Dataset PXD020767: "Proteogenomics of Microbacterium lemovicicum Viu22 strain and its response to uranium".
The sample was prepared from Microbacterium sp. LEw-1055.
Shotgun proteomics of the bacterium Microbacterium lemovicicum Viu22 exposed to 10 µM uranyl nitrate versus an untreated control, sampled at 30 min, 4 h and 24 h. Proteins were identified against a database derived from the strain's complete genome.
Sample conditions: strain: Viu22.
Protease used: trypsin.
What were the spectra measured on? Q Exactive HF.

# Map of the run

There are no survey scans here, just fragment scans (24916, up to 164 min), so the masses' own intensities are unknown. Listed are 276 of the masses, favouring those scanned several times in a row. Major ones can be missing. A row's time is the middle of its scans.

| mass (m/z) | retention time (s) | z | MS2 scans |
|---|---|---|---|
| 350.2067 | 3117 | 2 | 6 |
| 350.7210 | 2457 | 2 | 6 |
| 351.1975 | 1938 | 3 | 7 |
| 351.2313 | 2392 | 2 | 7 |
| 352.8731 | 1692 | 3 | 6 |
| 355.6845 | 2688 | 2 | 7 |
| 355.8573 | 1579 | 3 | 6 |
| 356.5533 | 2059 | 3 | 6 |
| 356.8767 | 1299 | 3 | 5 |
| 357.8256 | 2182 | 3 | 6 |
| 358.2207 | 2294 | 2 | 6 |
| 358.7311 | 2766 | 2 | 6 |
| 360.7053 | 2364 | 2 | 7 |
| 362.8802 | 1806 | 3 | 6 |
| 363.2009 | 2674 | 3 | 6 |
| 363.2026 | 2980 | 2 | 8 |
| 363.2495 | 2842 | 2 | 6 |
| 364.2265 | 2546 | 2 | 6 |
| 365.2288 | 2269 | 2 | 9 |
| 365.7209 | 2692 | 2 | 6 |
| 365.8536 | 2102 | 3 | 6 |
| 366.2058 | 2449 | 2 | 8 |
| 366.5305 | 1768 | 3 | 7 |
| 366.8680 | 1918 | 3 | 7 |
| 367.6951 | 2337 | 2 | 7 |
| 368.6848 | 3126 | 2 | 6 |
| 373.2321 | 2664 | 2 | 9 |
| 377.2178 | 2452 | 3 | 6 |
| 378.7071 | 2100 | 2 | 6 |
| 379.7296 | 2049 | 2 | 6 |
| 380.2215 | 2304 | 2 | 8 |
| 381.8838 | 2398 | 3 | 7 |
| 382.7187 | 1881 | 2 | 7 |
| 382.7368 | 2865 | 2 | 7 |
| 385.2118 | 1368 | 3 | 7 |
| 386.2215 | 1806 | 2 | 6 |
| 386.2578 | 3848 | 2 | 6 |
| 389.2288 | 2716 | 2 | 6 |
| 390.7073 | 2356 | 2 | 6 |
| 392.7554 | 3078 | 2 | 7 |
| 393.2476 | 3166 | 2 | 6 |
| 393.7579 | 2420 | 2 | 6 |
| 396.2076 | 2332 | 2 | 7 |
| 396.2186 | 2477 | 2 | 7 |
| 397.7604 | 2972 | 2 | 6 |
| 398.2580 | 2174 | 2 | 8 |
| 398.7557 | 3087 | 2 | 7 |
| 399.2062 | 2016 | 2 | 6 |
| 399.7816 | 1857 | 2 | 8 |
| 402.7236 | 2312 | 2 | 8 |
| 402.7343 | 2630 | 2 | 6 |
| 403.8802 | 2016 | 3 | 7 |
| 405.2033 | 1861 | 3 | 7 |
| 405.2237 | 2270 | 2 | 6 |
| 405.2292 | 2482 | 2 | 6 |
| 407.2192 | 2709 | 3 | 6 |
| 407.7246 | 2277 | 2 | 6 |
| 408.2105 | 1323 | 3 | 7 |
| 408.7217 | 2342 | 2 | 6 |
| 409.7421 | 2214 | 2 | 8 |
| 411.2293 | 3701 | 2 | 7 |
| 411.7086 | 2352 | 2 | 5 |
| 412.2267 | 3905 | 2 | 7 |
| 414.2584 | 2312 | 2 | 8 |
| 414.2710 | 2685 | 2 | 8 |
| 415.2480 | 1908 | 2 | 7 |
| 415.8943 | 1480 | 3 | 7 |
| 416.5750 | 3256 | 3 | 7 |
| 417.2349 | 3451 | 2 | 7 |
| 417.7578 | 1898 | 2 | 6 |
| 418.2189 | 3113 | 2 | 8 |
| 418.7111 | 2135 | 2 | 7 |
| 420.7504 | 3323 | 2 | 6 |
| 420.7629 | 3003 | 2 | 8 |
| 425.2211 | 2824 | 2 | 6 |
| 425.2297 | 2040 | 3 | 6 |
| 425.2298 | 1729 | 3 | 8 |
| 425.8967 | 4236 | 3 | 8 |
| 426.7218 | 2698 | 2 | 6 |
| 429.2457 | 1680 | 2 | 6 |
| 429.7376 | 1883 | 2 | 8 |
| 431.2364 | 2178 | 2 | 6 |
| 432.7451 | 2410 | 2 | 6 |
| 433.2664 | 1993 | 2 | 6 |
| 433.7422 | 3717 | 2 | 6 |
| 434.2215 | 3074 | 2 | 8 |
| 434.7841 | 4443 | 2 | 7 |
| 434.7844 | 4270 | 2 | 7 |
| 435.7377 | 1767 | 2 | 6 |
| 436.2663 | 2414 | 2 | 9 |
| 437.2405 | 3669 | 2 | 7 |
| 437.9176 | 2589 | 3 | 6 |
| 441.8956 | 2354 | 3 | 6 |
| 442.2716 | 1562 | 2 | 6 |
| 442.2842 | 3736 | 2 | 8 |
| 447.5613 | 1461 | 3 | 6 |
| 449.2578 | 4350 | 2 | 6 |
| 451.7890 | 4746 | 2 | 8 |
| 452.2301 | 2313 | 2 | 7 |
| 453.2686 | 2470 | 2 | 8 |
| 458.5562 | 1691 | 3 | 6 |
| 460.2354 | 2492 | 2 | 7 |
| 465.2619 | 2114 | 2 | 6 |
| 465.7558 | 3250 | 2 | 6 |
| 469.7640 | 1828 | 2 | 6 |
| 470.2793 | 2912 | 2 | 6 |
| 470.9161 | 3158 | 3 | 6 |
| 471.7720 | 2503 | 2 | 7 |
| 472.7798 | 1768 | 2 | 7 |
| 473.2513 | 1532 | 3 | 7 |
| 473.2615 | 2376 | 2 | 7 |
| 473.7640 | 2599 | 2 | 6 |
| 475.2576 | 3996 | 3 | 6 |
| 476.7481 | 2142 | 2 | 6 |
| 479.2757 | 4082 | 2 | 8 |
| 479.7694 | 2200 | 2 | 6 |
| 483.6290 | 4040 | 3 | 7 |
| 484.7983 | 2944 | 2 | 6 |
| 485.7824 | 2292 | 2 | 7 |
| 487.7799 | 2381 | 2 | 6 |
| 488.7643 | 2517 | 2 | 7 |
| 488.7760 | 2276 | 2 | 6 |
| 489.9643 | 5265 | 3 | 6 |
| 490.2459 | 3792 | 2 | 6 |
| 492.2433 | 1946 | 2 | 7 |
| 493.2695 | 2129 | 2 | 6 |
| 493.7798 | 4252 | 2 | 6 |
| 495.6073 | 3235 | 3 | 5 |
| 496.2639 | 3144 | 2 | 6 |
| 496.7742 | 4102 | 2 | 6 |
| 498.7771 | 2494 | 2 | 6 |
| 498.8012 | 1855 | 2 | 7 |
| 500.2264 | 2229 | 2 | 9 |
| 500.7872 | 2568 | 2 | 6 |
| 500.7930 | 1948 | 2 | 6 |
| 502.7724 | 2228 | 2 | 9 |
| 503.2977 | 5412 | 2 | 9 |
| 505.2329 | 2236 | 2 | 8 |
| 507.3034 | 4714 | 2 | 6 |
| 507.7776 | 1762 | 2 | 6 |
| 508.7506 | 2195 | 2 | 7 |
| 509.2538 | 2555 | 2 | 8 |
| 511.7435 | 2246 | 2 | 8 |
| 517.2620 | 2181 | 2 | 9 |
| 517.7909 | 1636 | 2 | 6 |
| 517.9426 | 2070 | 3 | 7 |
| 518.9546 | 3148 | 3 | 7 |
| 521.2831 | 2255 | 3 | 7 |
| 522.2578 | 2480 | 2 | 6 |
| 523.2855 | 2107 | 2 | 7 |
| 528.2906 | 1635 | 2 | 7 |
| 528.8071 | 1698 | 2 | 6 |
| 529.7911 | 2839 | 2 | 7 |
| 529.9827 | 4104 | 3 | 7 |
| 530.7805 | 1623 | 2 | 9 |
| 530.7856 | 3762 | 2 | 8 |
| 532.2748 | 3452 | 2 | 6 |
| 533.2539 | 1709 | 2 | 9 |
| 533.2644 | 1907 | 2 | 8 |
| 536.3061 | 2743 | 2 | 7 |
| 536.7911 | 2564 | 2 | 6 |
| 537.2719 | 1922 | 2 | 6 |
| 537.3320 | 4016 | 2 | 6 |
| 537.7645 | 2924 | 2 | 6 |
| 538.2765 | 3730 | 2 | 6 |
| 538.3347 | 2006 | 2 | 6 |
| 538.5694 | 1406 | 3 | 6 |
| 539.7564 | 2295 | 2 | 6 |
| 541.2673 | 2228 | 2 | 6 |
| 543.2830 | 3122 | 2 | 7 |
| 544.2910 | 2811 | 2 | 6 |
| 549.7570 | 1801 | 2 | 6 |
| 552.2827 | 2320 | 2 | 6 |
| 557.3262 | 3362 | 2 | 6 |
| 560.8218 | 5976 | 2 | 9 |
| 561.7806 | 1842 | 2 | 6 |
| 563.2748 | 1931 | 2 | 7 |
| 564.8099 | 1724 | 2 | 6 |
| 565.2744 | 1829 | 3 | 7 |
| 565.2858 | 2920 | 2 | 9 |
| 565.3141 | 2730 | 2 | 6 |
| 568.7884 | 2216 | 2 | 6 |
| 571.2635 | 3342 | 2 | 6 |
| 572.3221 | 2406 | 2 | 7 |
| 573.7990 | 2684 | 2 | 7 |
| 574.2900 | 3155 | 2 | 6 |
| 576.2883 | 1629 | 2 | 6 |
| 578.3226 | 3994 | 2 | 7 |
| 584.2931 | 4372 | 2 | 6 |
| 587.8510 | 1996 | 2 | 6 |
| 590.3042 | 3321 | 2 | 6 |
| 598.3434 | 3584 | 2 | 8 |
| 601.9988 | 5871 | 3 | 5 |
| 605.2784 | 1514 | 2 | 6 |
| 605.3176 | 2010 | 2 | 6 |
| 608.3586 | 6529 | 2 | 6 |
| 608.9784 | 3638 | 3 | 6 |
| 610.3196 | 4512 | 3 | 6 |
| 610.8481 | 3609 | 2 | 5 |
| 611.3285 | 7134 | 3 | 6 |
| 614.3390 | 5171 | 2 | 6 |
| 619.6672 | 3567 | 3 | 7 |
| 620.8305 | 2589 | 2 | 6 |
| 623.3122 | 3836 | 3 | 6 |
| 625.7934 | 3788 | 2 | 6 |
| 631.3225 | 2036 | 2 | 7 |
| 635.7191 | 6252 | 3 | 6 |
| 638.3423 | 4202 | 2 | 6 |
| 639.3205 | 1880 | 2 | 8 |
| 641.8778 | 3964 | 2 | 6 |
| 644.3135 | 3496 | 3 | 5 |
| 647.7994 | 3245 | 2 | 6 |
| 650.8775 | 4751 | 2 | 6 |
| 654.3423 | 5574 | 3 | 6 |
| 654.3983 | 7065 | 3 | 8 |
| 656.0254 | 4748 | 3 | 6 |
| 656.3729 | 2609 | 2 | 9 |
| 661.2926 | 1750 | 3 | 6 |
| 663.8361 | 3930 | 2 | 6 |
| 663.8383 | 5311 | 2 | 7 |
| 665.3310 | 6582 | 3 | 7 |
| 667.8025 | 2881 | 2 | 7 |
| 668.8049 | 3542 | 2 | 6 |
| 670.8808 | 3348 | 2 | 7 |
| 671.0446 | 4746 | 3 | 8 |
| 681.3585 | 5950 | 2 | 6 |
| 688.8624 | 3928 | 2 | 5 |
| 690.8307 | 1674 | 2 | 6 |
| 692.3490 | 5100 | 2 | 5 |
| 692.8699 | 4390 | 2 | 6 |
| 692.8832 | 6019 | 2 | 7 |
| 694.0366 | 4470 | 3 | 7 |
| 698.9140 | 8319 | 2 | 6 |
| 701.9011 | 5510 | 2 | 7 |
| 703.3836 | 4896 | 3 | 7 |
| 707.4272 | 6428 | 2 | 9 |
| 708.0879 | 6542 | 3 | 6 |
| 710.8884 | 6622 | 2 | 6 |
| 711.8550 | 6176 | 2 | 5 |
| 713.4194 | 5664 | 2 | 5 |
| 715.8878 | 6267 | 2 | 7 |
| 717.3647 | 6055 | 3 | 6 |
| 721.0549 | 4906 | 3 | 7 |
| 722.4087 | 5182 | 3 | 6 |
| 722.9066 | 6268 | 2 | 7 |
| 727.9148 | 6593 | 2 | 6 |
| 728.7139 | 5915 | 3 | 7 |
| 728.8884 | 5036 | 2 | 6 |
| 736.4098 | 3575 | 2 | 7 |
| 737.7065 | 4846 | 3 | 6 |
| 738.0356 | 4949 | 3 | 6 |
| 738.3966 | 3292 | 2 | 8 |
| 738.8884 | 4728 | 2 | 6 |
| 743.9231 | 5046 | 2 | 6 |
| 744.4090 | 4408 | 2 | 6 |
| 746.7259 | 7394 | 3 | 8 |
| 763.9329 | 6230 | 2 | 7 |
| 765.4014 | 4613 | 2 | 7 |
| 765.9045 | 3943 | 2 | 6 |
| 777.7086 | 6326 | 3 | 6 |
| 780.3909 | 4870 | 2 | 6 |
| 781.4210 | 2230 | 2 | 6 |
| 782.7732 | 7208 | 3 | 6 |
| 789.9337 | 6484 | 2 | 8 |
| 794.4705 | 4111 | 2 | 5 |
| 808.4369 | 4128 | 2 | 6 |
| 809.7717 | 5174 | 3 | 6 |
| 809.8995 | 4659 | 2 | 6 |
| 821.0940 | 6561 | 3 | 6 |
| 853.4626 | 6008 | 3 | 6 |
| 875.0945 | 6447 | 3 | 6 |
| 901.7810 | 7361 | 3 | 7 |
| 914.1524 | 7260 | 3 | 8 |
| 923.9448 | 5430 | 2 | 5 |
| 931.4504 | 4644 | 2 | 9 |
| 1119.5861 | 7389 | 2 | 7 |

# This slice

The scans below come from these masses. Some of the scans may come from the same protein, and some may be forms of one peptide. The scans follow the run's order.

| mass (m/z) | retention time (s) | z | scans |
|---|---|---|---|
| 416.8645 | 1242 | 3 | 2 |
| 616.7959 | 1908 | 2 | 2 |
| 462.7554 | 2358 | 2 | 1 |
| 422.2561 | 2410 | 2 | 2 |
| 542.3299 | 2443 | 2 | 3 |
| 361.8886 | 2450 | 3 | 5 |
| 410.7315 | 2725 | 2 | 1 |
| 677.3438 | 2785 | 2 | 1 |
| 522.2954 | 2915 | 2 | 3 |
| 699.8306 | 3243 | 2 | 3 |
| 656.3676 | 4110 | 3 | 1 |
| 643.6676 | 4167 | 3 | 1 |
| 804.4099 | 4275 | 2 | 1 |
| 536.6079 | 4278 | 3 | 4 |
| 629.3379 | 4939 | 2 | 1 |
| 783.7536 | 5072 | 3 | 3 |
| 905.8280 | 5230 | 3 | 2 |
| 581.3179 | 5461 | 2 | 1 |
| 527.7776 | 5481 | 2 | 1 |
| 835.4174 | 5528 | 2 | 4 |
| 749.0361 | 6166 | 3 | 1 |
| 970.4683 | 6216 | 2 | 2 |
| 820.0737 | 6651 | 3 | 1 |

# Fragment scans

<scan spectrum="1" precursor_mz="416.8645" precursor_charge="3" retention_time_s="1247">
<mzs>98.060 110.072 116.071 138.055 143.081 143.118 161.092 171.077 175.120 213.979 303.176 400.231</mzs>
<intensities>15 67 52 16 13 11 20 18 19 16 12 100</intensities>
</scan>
Interpreted peaks: {"y1+ +R": 175.120, "y3+ +AG": 303.176, "y4+ +P": 400.231, "b2-H2O+": 171.077, "a2+": 161.092, "immonium H": 110.072}
Interpretation: STAM(ox)GFTHPAGR
Confidence: 0.90

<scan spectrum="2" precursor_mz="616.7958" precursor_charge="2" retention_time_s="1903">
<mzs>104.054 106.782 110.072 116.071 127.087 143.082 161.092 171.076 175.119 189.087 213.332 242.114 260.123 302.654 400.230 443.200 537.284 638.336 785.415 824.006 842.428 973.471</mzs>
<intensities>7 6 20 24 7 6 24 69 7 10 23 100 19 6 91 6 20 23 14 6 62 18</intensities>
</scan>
Interpreted peaks: {"y1+ +R": 175.119, "y4+ +PAG": 400.230, "y5+ +H": 537.284, "y6+ +T": 638.336, "y7+ +F": 785.415, "y8+ +G": 842.428, "y9+ +M": 973.471, "b2+ +ST": 189.087, "b3+ +A": 260.123, "b2-H2O+": 171.076, "b3-H2O+": 242.114, "a2+": 161.092, "immonium M": 104.054, "immonium H": 110.072}
Interpretation: STAMGFTHPAGR
Confidence: 0.99

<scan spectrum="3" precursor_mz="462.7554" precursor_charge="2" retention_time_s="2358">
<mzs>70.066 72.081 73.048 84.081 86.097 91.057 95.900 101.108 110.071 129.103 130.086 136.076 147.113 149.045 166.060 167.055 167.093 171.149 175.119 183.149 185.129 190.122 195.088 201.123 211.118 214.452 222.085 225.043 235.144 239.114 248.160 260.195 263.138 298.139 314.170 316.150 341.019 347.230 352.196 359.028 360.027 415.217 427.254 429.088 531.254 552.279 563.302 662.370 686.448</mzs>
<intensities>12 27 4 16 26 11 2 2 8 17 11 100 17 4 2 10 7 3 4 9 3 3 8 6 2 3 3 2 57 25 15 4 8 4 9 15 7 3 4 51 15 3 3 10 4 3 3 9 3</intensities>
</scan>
Interpreted peaks: {"y1+ +K": 147.113, "y2+ +T": 248.160, "y3+ +V": 347.230, "y5+ +TD": 563.302, "y6+ +V": 662.370, "b2+ +YV": 263.138, "y1-H2O+": 129.103, "y1-NH3+": 130.086, "a2+": 235.144, "int(VT)": 201.123, "int(VTD-H2O)": 298.139, "int(VTD)": 316.150, "int(VVTD)": 415.217, "immonium V": 72.081, "immonium K-NH3": 84.081, "immonium K": 101.108, "immonium Y": 136.076}
Interpretation: YVVTDVTK
Confidence: 0.98
Source protein: 1-(5-phosphoribosyl)-5-[(5-phosphoribosylamino)methylideneamino] imidazole-4-carboxamide isomerase (hisA, A0A147F2I8, Microbacterium testaceum)

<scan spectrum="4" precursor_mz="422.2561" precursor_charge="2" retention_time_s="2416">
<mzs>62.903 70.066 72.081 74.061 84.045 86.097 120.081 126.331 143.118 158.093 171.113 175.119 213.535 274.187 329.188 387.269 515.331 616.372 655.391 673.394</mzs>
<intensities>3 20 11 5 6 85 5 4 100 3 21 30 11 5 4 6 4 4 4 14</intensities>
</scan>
Interpreted peaks: {"y1+ +R": 175.119, "y2+ +V": 274.187, "y3+ +I": 387.269, "y4+ +Q": 515.331, "y5+ +T": 616.372, "y6+ +G": 673.394, "b2+ +GL": 171.113, "b4+ +GT": 329.188, "y1-NH3+": 158.093, "y6-H2O+": 655.391, "a2+": 143.118, "immonium V": 72.081, "immonium T": 74.061, "immonium Q-NH3": 84.045, "immonium L/I": 86.097}
Interpretation: GLGTQIVR
Confidence: 0.99
Source protein: histidine kinase (MTE01_03870, A0A4Y3QH12, Microbacterium testaceum)

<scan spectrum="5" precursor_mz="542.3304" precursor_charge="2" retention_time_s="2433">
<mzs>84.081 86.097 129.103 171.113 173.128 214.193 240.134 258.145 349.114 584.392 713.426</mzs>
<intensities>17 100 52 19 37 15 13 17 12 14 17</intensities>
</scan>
Interpreted peaks: {"y5+": 584.392, "y6+ +E": 713.426, "b2+ +LG": 171.113, "b3+ +S": 258.145, "y1-H2O+": 129.103, "b3-H2O+": 240.134, "immonium K-NH3": 84.081, "immonium L/I": 86.097}
Interpretation: LGSIELRPAK
Confidence: 0.90

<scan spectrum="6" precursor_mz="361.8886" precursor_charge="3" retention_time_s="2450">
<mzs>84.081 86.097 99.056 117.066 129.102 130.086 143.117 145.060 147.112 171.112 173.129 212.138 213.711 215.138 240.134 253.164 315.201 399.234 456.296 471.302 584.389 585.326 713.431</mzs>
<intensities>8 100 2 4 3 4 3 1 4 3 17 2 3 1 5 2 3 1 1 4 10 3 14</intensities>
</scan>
Same neutral mass as scan 5, in a different charge state and at about the same time. Recurring here: scan 5's b2+, y5+ and y6+.
Interpreted peaks: {"y1+ +K": 147.112, "y3+ +PA": 315.201, "y4+ +R": 471.302, "y5+ +L": 584.389, "y6+ +E": 713.431, "b2+ +LG": 171.112, "y1-H2O+": 129.102, "y1-NH3+": 130.086, "b3-H2O+": 240.134, "a2+": 143.117, "int(GS-CO)": 117.066, "int(GS)": 145.060, "int(ELR)": 399.234, "immonium K-NH3": 84.081, "immonium L/I": 86.097}
Interpretation: LGSIELRPAK
Confidence: 0.99

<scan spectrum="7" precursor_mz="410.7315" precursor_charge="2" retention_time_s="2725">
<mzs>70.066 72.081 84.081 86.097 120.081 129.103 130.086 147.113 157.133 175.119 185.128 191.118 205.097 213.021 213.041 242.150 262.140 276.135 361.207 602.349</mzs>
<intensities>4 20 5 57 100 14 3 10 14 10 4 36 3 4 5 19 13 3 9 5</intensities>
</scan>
Interpreted peaks: {"y1+ +K": 147.113, "y2+ +D": 262.140, "y3+ +V": 361.207, "y6+ +GAI": 602.349, "b3+ +AFG": 276.135, "y1-H2O+": 129.103, "y1-NH3+": 130.086, "a2+": 191.118, "int(AI-CO)": 157.133, "int(AI)": 185.128, "int(FG)": 205.097, "int(GAI)": 242.150, "immonium V": 72.081, "immonium K-NH3": 84.081, "immonium L/I": 86.097, "immonium F": 120.081}
Interpretation: AFGAIVDK
Confidence: 0.99

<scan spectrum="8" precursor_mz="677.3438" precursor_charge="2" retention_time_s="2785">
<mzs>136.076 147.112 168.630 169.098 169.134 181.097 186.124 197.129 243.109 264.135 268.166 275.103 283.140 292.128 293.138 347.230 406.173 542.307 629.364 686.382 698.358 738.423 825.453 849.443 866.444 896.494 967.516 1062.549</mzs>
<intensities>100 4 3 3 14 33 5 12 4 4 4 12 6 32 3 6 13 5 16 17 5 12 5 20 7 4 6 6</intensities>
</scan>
Interpreted peaks: {"y1+ +K": 147.112, "y3+ +SL": 347.230, "y6+ +PGQ": 629.364, "y7+ +G": 686.382, "y8+ +Y": 849.443, "y10+ +NV": 1062.549, "b2+ +YQ": 292.128, "b3+ +N": 406.173, "b2-NH3+": 275.103, "a2+": 264.135, "int(QN)": 243.109, "int(PGQ)": 283.140, "immonium Y": 136.076}
Interpretation: YQNVYGPGQSLK
Confidence: 0.99

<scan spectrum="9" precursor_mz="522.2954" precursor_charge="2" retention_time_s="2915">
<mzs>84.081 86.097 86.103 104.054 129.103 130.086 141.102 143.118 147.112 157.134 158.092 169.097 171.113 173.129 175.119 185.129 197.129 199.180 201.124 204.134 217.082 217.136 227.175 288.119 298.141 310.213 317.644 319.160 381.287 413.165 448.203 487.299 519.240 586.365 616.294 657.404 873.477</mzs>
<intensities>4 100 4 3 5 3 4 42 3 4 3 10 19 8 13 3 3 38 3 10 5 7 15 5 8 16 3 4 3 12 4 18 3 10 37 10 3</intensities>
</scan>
Interpreted peaks: {"y1+ +K": 147.112, "y2+ +G": 204.134, "y3+ +D": 319.160, "y4+ +E": 448.203, "y5+ +A": 519.240, "y6+ +P": 616.294, "b2+ +LL": 227.175, "y1-H2O+": 129.103, "y1-NH3+": 130.086, "b3-H2O+": 310.213, "a2+": 199.180, "int(PA-CO)": 141.102, "int(PA)": 169.097, "int(TV-CO)": 173.129, "int(VP)": 197.129, "int(TV)": 201.124, "int(PAE)": 298.141, "int(PAED)": 413.165, "immonium K-NH3": 84.081, "immonium L/I": 86.097}
Interpretation: LLTVPAEDGK with an M+1 precursor
Confidence: 0.90
Probably mixed in: AVTDAVGIAAR, 2+, precursor 522.30. Ions: b2+ 171.113, y1+ 175.119, y5+ 487.299, y6+ 586.365, y7+ 657.404, y9+ 873.477

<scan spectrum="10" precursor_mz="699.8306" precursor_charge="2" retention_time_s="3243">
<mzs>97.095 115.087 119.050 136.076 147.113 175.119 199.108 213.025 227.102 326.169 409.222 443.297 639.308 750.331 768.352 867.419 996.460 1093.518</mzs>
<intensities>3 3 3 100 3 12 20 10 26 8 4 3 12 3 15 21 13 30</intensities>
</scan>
Interpreted peaks: {"y1+ +R": 175.119, "y3+ +YA": 409.222, "y5+ +TE": 639.308, "y6+ +E": 768.352, "y7+ +V": 867.419, "y8+ +E": 996.460, "y9+ +P": 1093.518, "a2+": 115.087, "int(PE-CO)": 199.108, "int(PE)": 227.102, "int(PEV)": 326.169, "immonium Y": 136.076}
Interpretation: AAYPEVETEYAR
Confidence: 0.99

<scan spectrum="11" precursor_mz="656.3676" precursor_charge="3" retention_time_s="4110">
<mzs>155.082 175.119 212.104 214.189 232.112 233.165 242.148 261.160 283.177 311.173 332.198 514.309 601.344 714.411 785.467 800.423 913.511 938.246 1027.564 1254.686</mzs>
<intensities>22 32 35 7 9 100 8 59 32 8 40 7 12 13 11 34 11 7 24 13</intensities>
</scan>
Interpreted peaks: {"y1+ +R": 175.119, "y4+ +NPK": 514.309, "y5+ +S": 601.344, "y7+ +AL": 785.467, "y10+ +GNA": 1027.564, "y13+ +GGL": 1254.686, "b2+ +FI": 261.160, "b3+ +A": 332.198, "a2+": 233.165, "int(PG)": 155.082, "int(NP)": 212.104, "int(PGGV)": 311.173}
Interpretation: FIAAPGGVGGLGNAALSNPKR
Confidence: 0.90

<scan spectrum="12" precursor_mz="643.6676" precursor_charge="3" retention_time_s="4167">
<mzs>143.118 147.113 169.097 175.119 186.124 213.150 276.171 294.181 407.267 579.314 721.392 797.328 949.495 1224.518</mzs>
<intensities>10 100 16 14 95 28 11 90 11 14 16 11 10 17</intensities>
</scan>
Interpreted peaks: {"y1+ +K": 147.113, "y2+ +F": 294.181, "y3+ +I": 407.267, "y5+ +GD": 579.314, "y7+ +AA": 721.392, "y9+ +DL": 949.495, "y2-H2O+": 276.171, "a2+": 143.118, "int(GK)": 186.124}
Interpretation: LGKFENGPHDLAAGDIFK
Confidence: 0.90

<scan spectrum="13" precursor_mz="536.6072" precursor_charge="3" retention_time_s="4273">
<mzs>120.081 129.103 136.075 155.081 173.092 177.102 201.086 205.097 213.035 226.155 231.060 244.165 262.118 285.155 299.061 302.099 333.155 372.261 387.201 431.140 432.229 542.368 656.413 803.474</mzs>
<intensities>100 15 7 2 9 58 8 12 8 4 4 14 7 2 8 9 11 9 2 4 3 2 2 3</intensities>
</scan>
Interpreted peaks: {"y2+ +PK": 244.165, "y3+ +K": 372.261, "y5+ +AV": 542.368, "y6+ +N": 656.413, "y7+ +F": 803.474, "b2+ +GF": 205.097, "y1-H2O+": 129.103, "y2-H2O+": 226.155, "a2+": 177.102, "int(AE-CO)": 173.092, "int(AE)": 201.086, "int(DD)": 231.060, "int(FN)": 262.118, "int(NAV)": 285.155, "int(DDA)": 302.099, "int(FNA)": 333.155, "int(AEDD)": 431.140, "immonium F": 120.081}
Interpretation: GFAEDDAVFNAVKPK
Confidence: 0.90

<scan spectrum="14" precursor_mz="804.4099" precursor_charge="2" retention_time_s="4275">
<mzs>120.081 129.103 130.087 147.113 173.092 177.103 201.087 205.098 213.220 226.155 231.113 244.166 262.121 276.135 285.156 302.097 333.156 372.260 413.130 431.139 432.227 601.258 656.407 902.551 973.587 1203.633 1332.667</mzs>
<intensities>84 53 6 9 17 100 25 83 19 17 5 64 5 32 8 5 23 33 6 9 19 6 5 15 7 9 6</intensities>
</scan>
Same neutral mass as scan 13, at another charge and at about the same time. Recurring here: that scan's b2+, y2+, y3+ and y6+.
Interpreted peaks: {"y1+ +K": 147.113, "y2+ +P": 244.166, "y3+ +K": 372.260, "y6+ +NAV": 656.407, "y8+ +VF": 902.551, "y9+ +A": 973.587, "y11+ +DD": 1203.633, "y12+ +E": 1332.667, "b2+ +GF": 205.098, "b3+ +A": 276.135, "y1-H2O+": 129.103, "y1-NH3+": 130.087, "y2-H2O+": 226.155, "a2+": 177.103, "int(AE-CO)": 173.092, "int(AE)": 201.087, "int(FN)": 262.121, "int(NAV)": 285.156, "int(DDA)": 302.097, "int(FNA)": 333.156, "int(AEDD)": 431.139, "int(AVFN)": 432.227, "immonium F": 120.081}
Interpretation: GFAEDDAVFNAVKPK
Confidence: 0.99

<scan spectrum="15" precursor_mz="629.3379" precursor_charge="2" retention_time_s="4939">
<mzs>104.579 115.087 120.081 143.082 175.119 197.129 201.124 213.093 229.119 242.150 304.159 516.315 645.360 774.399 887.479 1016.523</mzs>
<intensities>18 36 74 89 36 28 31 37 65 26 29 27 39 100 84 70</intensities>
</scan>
Interpreted peaks: {"y1+ +R": 175.119, "y2+ +E": 304.159, "y4+ +LV": 516.315, "y5+ +E": 645.360, "y6+ +E": 774.399, "y7+ +L": 887.479, "y8+ +E": 1016.523, "b2+ +AA": 143.082, "b3+ +V": 242.150, "a2+": 115.087, "int(VE-CO)": 201.124, "int(VE)": 229.119}
Interpretation: AAVELEELVER
Confidence: 0.99

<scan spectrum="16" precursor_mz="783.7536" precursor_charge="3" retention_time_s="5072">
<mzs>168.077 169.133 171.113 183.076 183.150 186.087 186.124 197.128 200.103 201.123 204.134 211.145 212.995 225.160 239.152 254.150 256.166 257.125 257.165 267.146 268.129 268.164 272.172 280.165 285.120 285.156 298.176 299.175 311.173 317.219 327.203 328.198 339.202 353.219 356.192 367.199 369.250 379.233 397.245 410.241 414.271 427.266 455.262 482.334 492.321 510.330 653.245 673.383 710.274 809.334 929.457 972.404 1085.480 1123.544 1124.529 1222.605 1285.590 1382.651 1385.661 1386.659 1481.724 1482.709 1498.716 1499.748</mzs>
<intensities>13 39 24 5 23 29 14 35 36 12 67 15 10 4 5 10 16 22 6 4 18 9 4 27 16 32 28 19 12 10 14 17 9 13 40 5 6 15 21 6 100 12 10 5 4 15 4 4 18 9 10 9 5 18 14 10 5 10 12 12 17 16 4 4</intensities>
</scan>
Interpreted peaks: {"y2+ +GK": 204.134, "y3+ +I": 317.219, "y4+ +P": 414.271, "y9+": 929.457, "y11+ +GH": 1123.544, "y12+ +V": 1222.605, "y13+ +Y": 1385.661, "b2+ +VA": 171.113, "b3+ +Q": 299.175, "b4+ +G": 356.192, "b5+ +V": 455.262, "y2-H2O+": 186.124, "y4-NH3+": 397.245, "y14-NH3+": 1481.724, "a4+": 328.198, "a5+": 427.266, "int(GVP)": 254.150, "int(AQG)": 257.125, "int(PIG)": 268.164, "int(PVT-H2O)": 280.165, "int(QGV)": 285.156, "int(PVT)": 298.176, "int(GVPV)": 353.219, "int(PVTVL)": 510.330, "y13+ isotope": 1386.659}
Interpretation: VAQGVPVTVLYVGHGDDEVPIGK
Confidence: 0.99

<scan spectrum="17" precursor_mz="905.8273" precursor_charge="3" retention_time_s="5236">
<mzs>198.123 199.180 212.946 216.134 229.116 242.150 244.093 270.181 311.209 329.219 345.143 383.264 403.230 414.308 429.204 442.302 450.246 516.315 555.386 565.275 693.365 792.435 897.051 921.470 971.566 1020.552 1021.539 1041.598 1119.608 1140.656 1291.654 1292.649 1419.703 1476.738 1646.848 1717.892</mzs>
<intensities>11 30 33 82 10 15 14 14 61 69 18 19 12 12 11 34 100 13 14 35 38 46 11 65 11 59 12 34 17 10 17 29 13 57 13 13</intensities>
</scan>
Interpreted peaks: {"y4+": 450.246, "y5+ +D": 565.275, "y6+ +K": 693.365, "y7+ +V": 792.435, "y8+ +E": 921.470, "y9+ +V": 1020.552, "y10+ +V": 1119.608, "y12+ +GD": 1291.654, "y14+ +GA": 1419.703, "y15+ +G": 1476.738, "y17+ +GL": 1646.848, "y18+ +A": 1717.892, "b2+ +SK": 216.134, "b3+ +L": 329.219, "b4+ +I": 442.302, "b5+ +L": 555.386, "b2-H2O+": 198.123, "b3-H2O+": 311.209, "a4+": 414.308, "int(EV)": 229.116, "int(AGL)": 242.150, "int(NE)": 244.093, "int(TNE)": 345.143}
Interpretation: SKLILTNEVAGLGGAGDVVEVKDGFAR
Confidence: 0.99

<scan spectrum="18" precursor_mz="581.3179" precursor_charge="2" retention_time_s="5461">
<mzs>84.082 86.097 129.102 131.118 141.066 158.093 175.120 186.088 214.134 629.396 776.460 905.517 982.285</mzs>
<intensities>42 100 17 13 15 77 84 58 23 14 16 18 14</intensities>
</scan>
Interpreted peaks: {"y1+ +R": 175.120, "y5+": 629.396, "y6+ +F": 776.460, "y7+ +E": 905.517, "b2+ +NA": 186.088, "a2+": 158.093, "immonium L/I": 86.097}
Interpretation: NAAEFLLLDR
Confidence: 0.99
Source protein: DUF403 domain-containing protein (DC432_05700, A0A2T7WQQ3, Microbacterium testaceum)

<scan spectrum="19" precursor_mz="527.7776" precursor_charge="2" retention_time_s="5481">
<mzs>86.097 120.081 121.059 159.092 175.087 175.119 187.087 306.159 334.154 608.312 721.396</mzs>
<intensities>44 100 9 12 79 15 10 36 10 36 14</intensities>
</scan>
Interpreted peaks: {"y1+ +R": 175.119, "y6+": 608.312, "y7+ +L": 721.396, "b2+ +FW": 334.154, "a2+": 306.159, "immonium L/I": 86.097, "immonium F": 120.081, "immonium W": 159.092}
Interpretation: FWLGAGFTR
Confidence: 0.85

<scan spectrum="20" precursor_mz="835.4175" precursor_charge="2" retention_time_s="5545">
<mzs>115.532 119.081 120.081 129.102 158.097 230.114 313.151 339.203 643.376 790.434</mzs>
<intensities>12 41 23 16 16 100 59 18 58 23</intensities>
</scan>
Interpreted peaks: {"y6+": 643.376, "y7+ +F": 790.434, "b2+ +TQ": 230.114, "y1-H2O+": 129.102, "b3-H2O+": 313.151, "int(PLQ)": 339.203, "immonium F": 120.081}
Interpretation: TQTVFMGDFPLQTGK
Confidence: 0.60

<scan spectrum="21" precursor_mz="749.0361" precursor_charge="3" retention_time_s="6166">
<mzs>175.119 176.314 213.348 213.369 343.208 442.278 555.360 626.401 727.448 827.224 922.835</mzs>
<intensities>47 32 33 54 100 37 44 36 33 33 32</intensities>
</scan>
Interpreted peaks: {"y1+ +R": 175.119, "y3+ +PA": 343.208, "y4+ +V": 442.278, "y5+ +L": 555.360, "y6+ +A": 626.401, "y7+ +T": 727.448}
Interpretation: EIPWDGGTAASAETMTALVPAR with an M+1 precursor
Confidence: 0.90

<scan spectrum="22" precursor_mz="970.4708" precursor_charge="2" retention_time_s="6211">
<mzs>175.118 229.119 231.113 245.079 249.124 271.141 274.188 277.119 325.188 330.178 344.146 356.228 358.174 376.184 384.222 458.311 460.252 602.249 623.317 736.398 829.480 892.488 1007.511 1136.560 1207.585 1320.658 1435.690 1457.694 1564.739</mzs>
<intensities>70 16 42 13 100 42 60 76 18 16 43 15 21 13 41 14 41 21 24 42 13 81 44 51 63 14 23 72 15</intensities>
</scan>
Interpreted peaks: {"y1+ +R": 175.118, "y2+ +V": 274.188, "y4+ +GE": 460.252, "y5+ +Y": 623.317, "y6+ +I": 736.398, "y8+ +GV": 892.488, "y9+ +D": 1007.511, "y10+ +E": 1136.560, "y11+ +A": 1207.585, "y12+ +L": 1320.658, "y13+ +D": 1435.690, "y14+ +E": 1564.739, "b2+ +EF": 277.119, "b3+ +V": 376.184, "b3-H2O+": 358.174, "b5-H2O+": 602.249, "a2+": 249.124, "int(VE)": 229.119, "int(ED)": 245.079, "int(VED)": 344.146}
Interpretation: EFVEDLAEDGVIYGEVR
Confidence: 0.99

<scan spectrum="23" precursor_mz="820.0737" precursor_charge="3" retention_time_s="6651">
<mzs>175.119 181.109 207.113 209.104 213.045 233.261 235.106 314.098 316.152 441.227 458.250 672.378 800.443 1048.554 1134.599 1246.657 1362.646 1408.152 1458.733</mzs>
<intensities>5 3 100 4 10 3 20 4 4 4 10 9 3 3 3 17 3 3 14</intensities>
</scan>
Interpreted peaks: {"y1+ +R": 175.119, "y3+ +PW": 458.250, "y5+ +TL": 672.378, "y6+ +Q": 800.443, "y8+ +TF": 1048.554, "y10+ +PT": 1246.657, "y12+ +PD": 1458.733, "b2+ +SF": 235.106, "y3-NH3+": 441.227, "a2+": 207.113, "int(AH-CO)": 181.109, "int(AH)": 209.104, "int(SDL)": 316.152}
Interpretation: SFESDLLAHPDPTTFQTLPWR
Confidence: 0.90

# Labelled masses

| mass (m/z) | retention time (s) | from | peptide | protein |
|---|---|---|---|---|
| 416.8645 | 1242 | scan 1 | STAM(ox)GFTHPAGR | - |
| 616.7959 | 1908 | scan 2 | STAMGFTHPAGR | - |
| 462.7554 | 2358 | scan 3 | YVVTDVTK | hisA |
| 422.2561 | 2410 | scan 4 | GLGTQIVR | histidine kinase (A0A4Y3QH12) |
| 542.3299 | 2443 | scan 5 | LGSIELRPAK | - |
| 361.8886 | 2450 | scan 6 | LGSIELRPAK | - |
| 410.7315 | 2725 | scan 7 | AFGAIVDK | - |
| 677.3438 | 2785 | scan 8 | YQNVYGPGQSLK | - |
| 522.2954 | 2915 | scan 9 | LLTVPAEDGK with an M+1 precursor | - |
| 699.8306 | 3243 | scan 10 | AAYPEVETEYAR | - |
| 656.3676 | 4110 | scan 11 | FIAAPGGVGGLGNAALSNPKR | - |
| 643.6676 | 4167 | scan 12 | LGKFENGPHDLAAGDIFK | - |
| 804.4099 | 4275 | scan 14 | GFAEDDAVFNAVKPK | - |
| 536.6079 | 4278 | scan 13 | GFAEDDAVFNAVKPK | - |
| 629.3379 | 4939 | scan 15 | AAVELEELVER | - |
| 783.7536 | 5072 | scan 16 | VAQGVPVTVLYVGHGDDEVPIGK | - |
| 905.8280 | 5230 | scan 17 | SKLILTNEVAGLGGAGDVVEVKDGFAR | - |
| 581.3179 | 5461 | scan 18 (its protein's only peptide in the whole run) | NAAEFLLLDR | DUF403 domain-containing protein (A0A2T7WQQ3) (rests on one peptide) |
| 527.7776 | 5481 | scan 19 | FWLGAGFTR | - |
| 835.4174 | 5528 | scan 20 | TQTVFMGDFPLQTGK (uncertain) | - |
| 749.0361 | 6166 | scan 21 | EIPWDGGTAASAETMTALVPAR with an M+1 precursor | - |
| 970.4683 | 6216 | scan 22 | EFVEDLAEDGVIYGEVR | - |
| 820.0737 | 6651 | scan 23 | SFESDLLAHPDPTTFQTLPWR | - |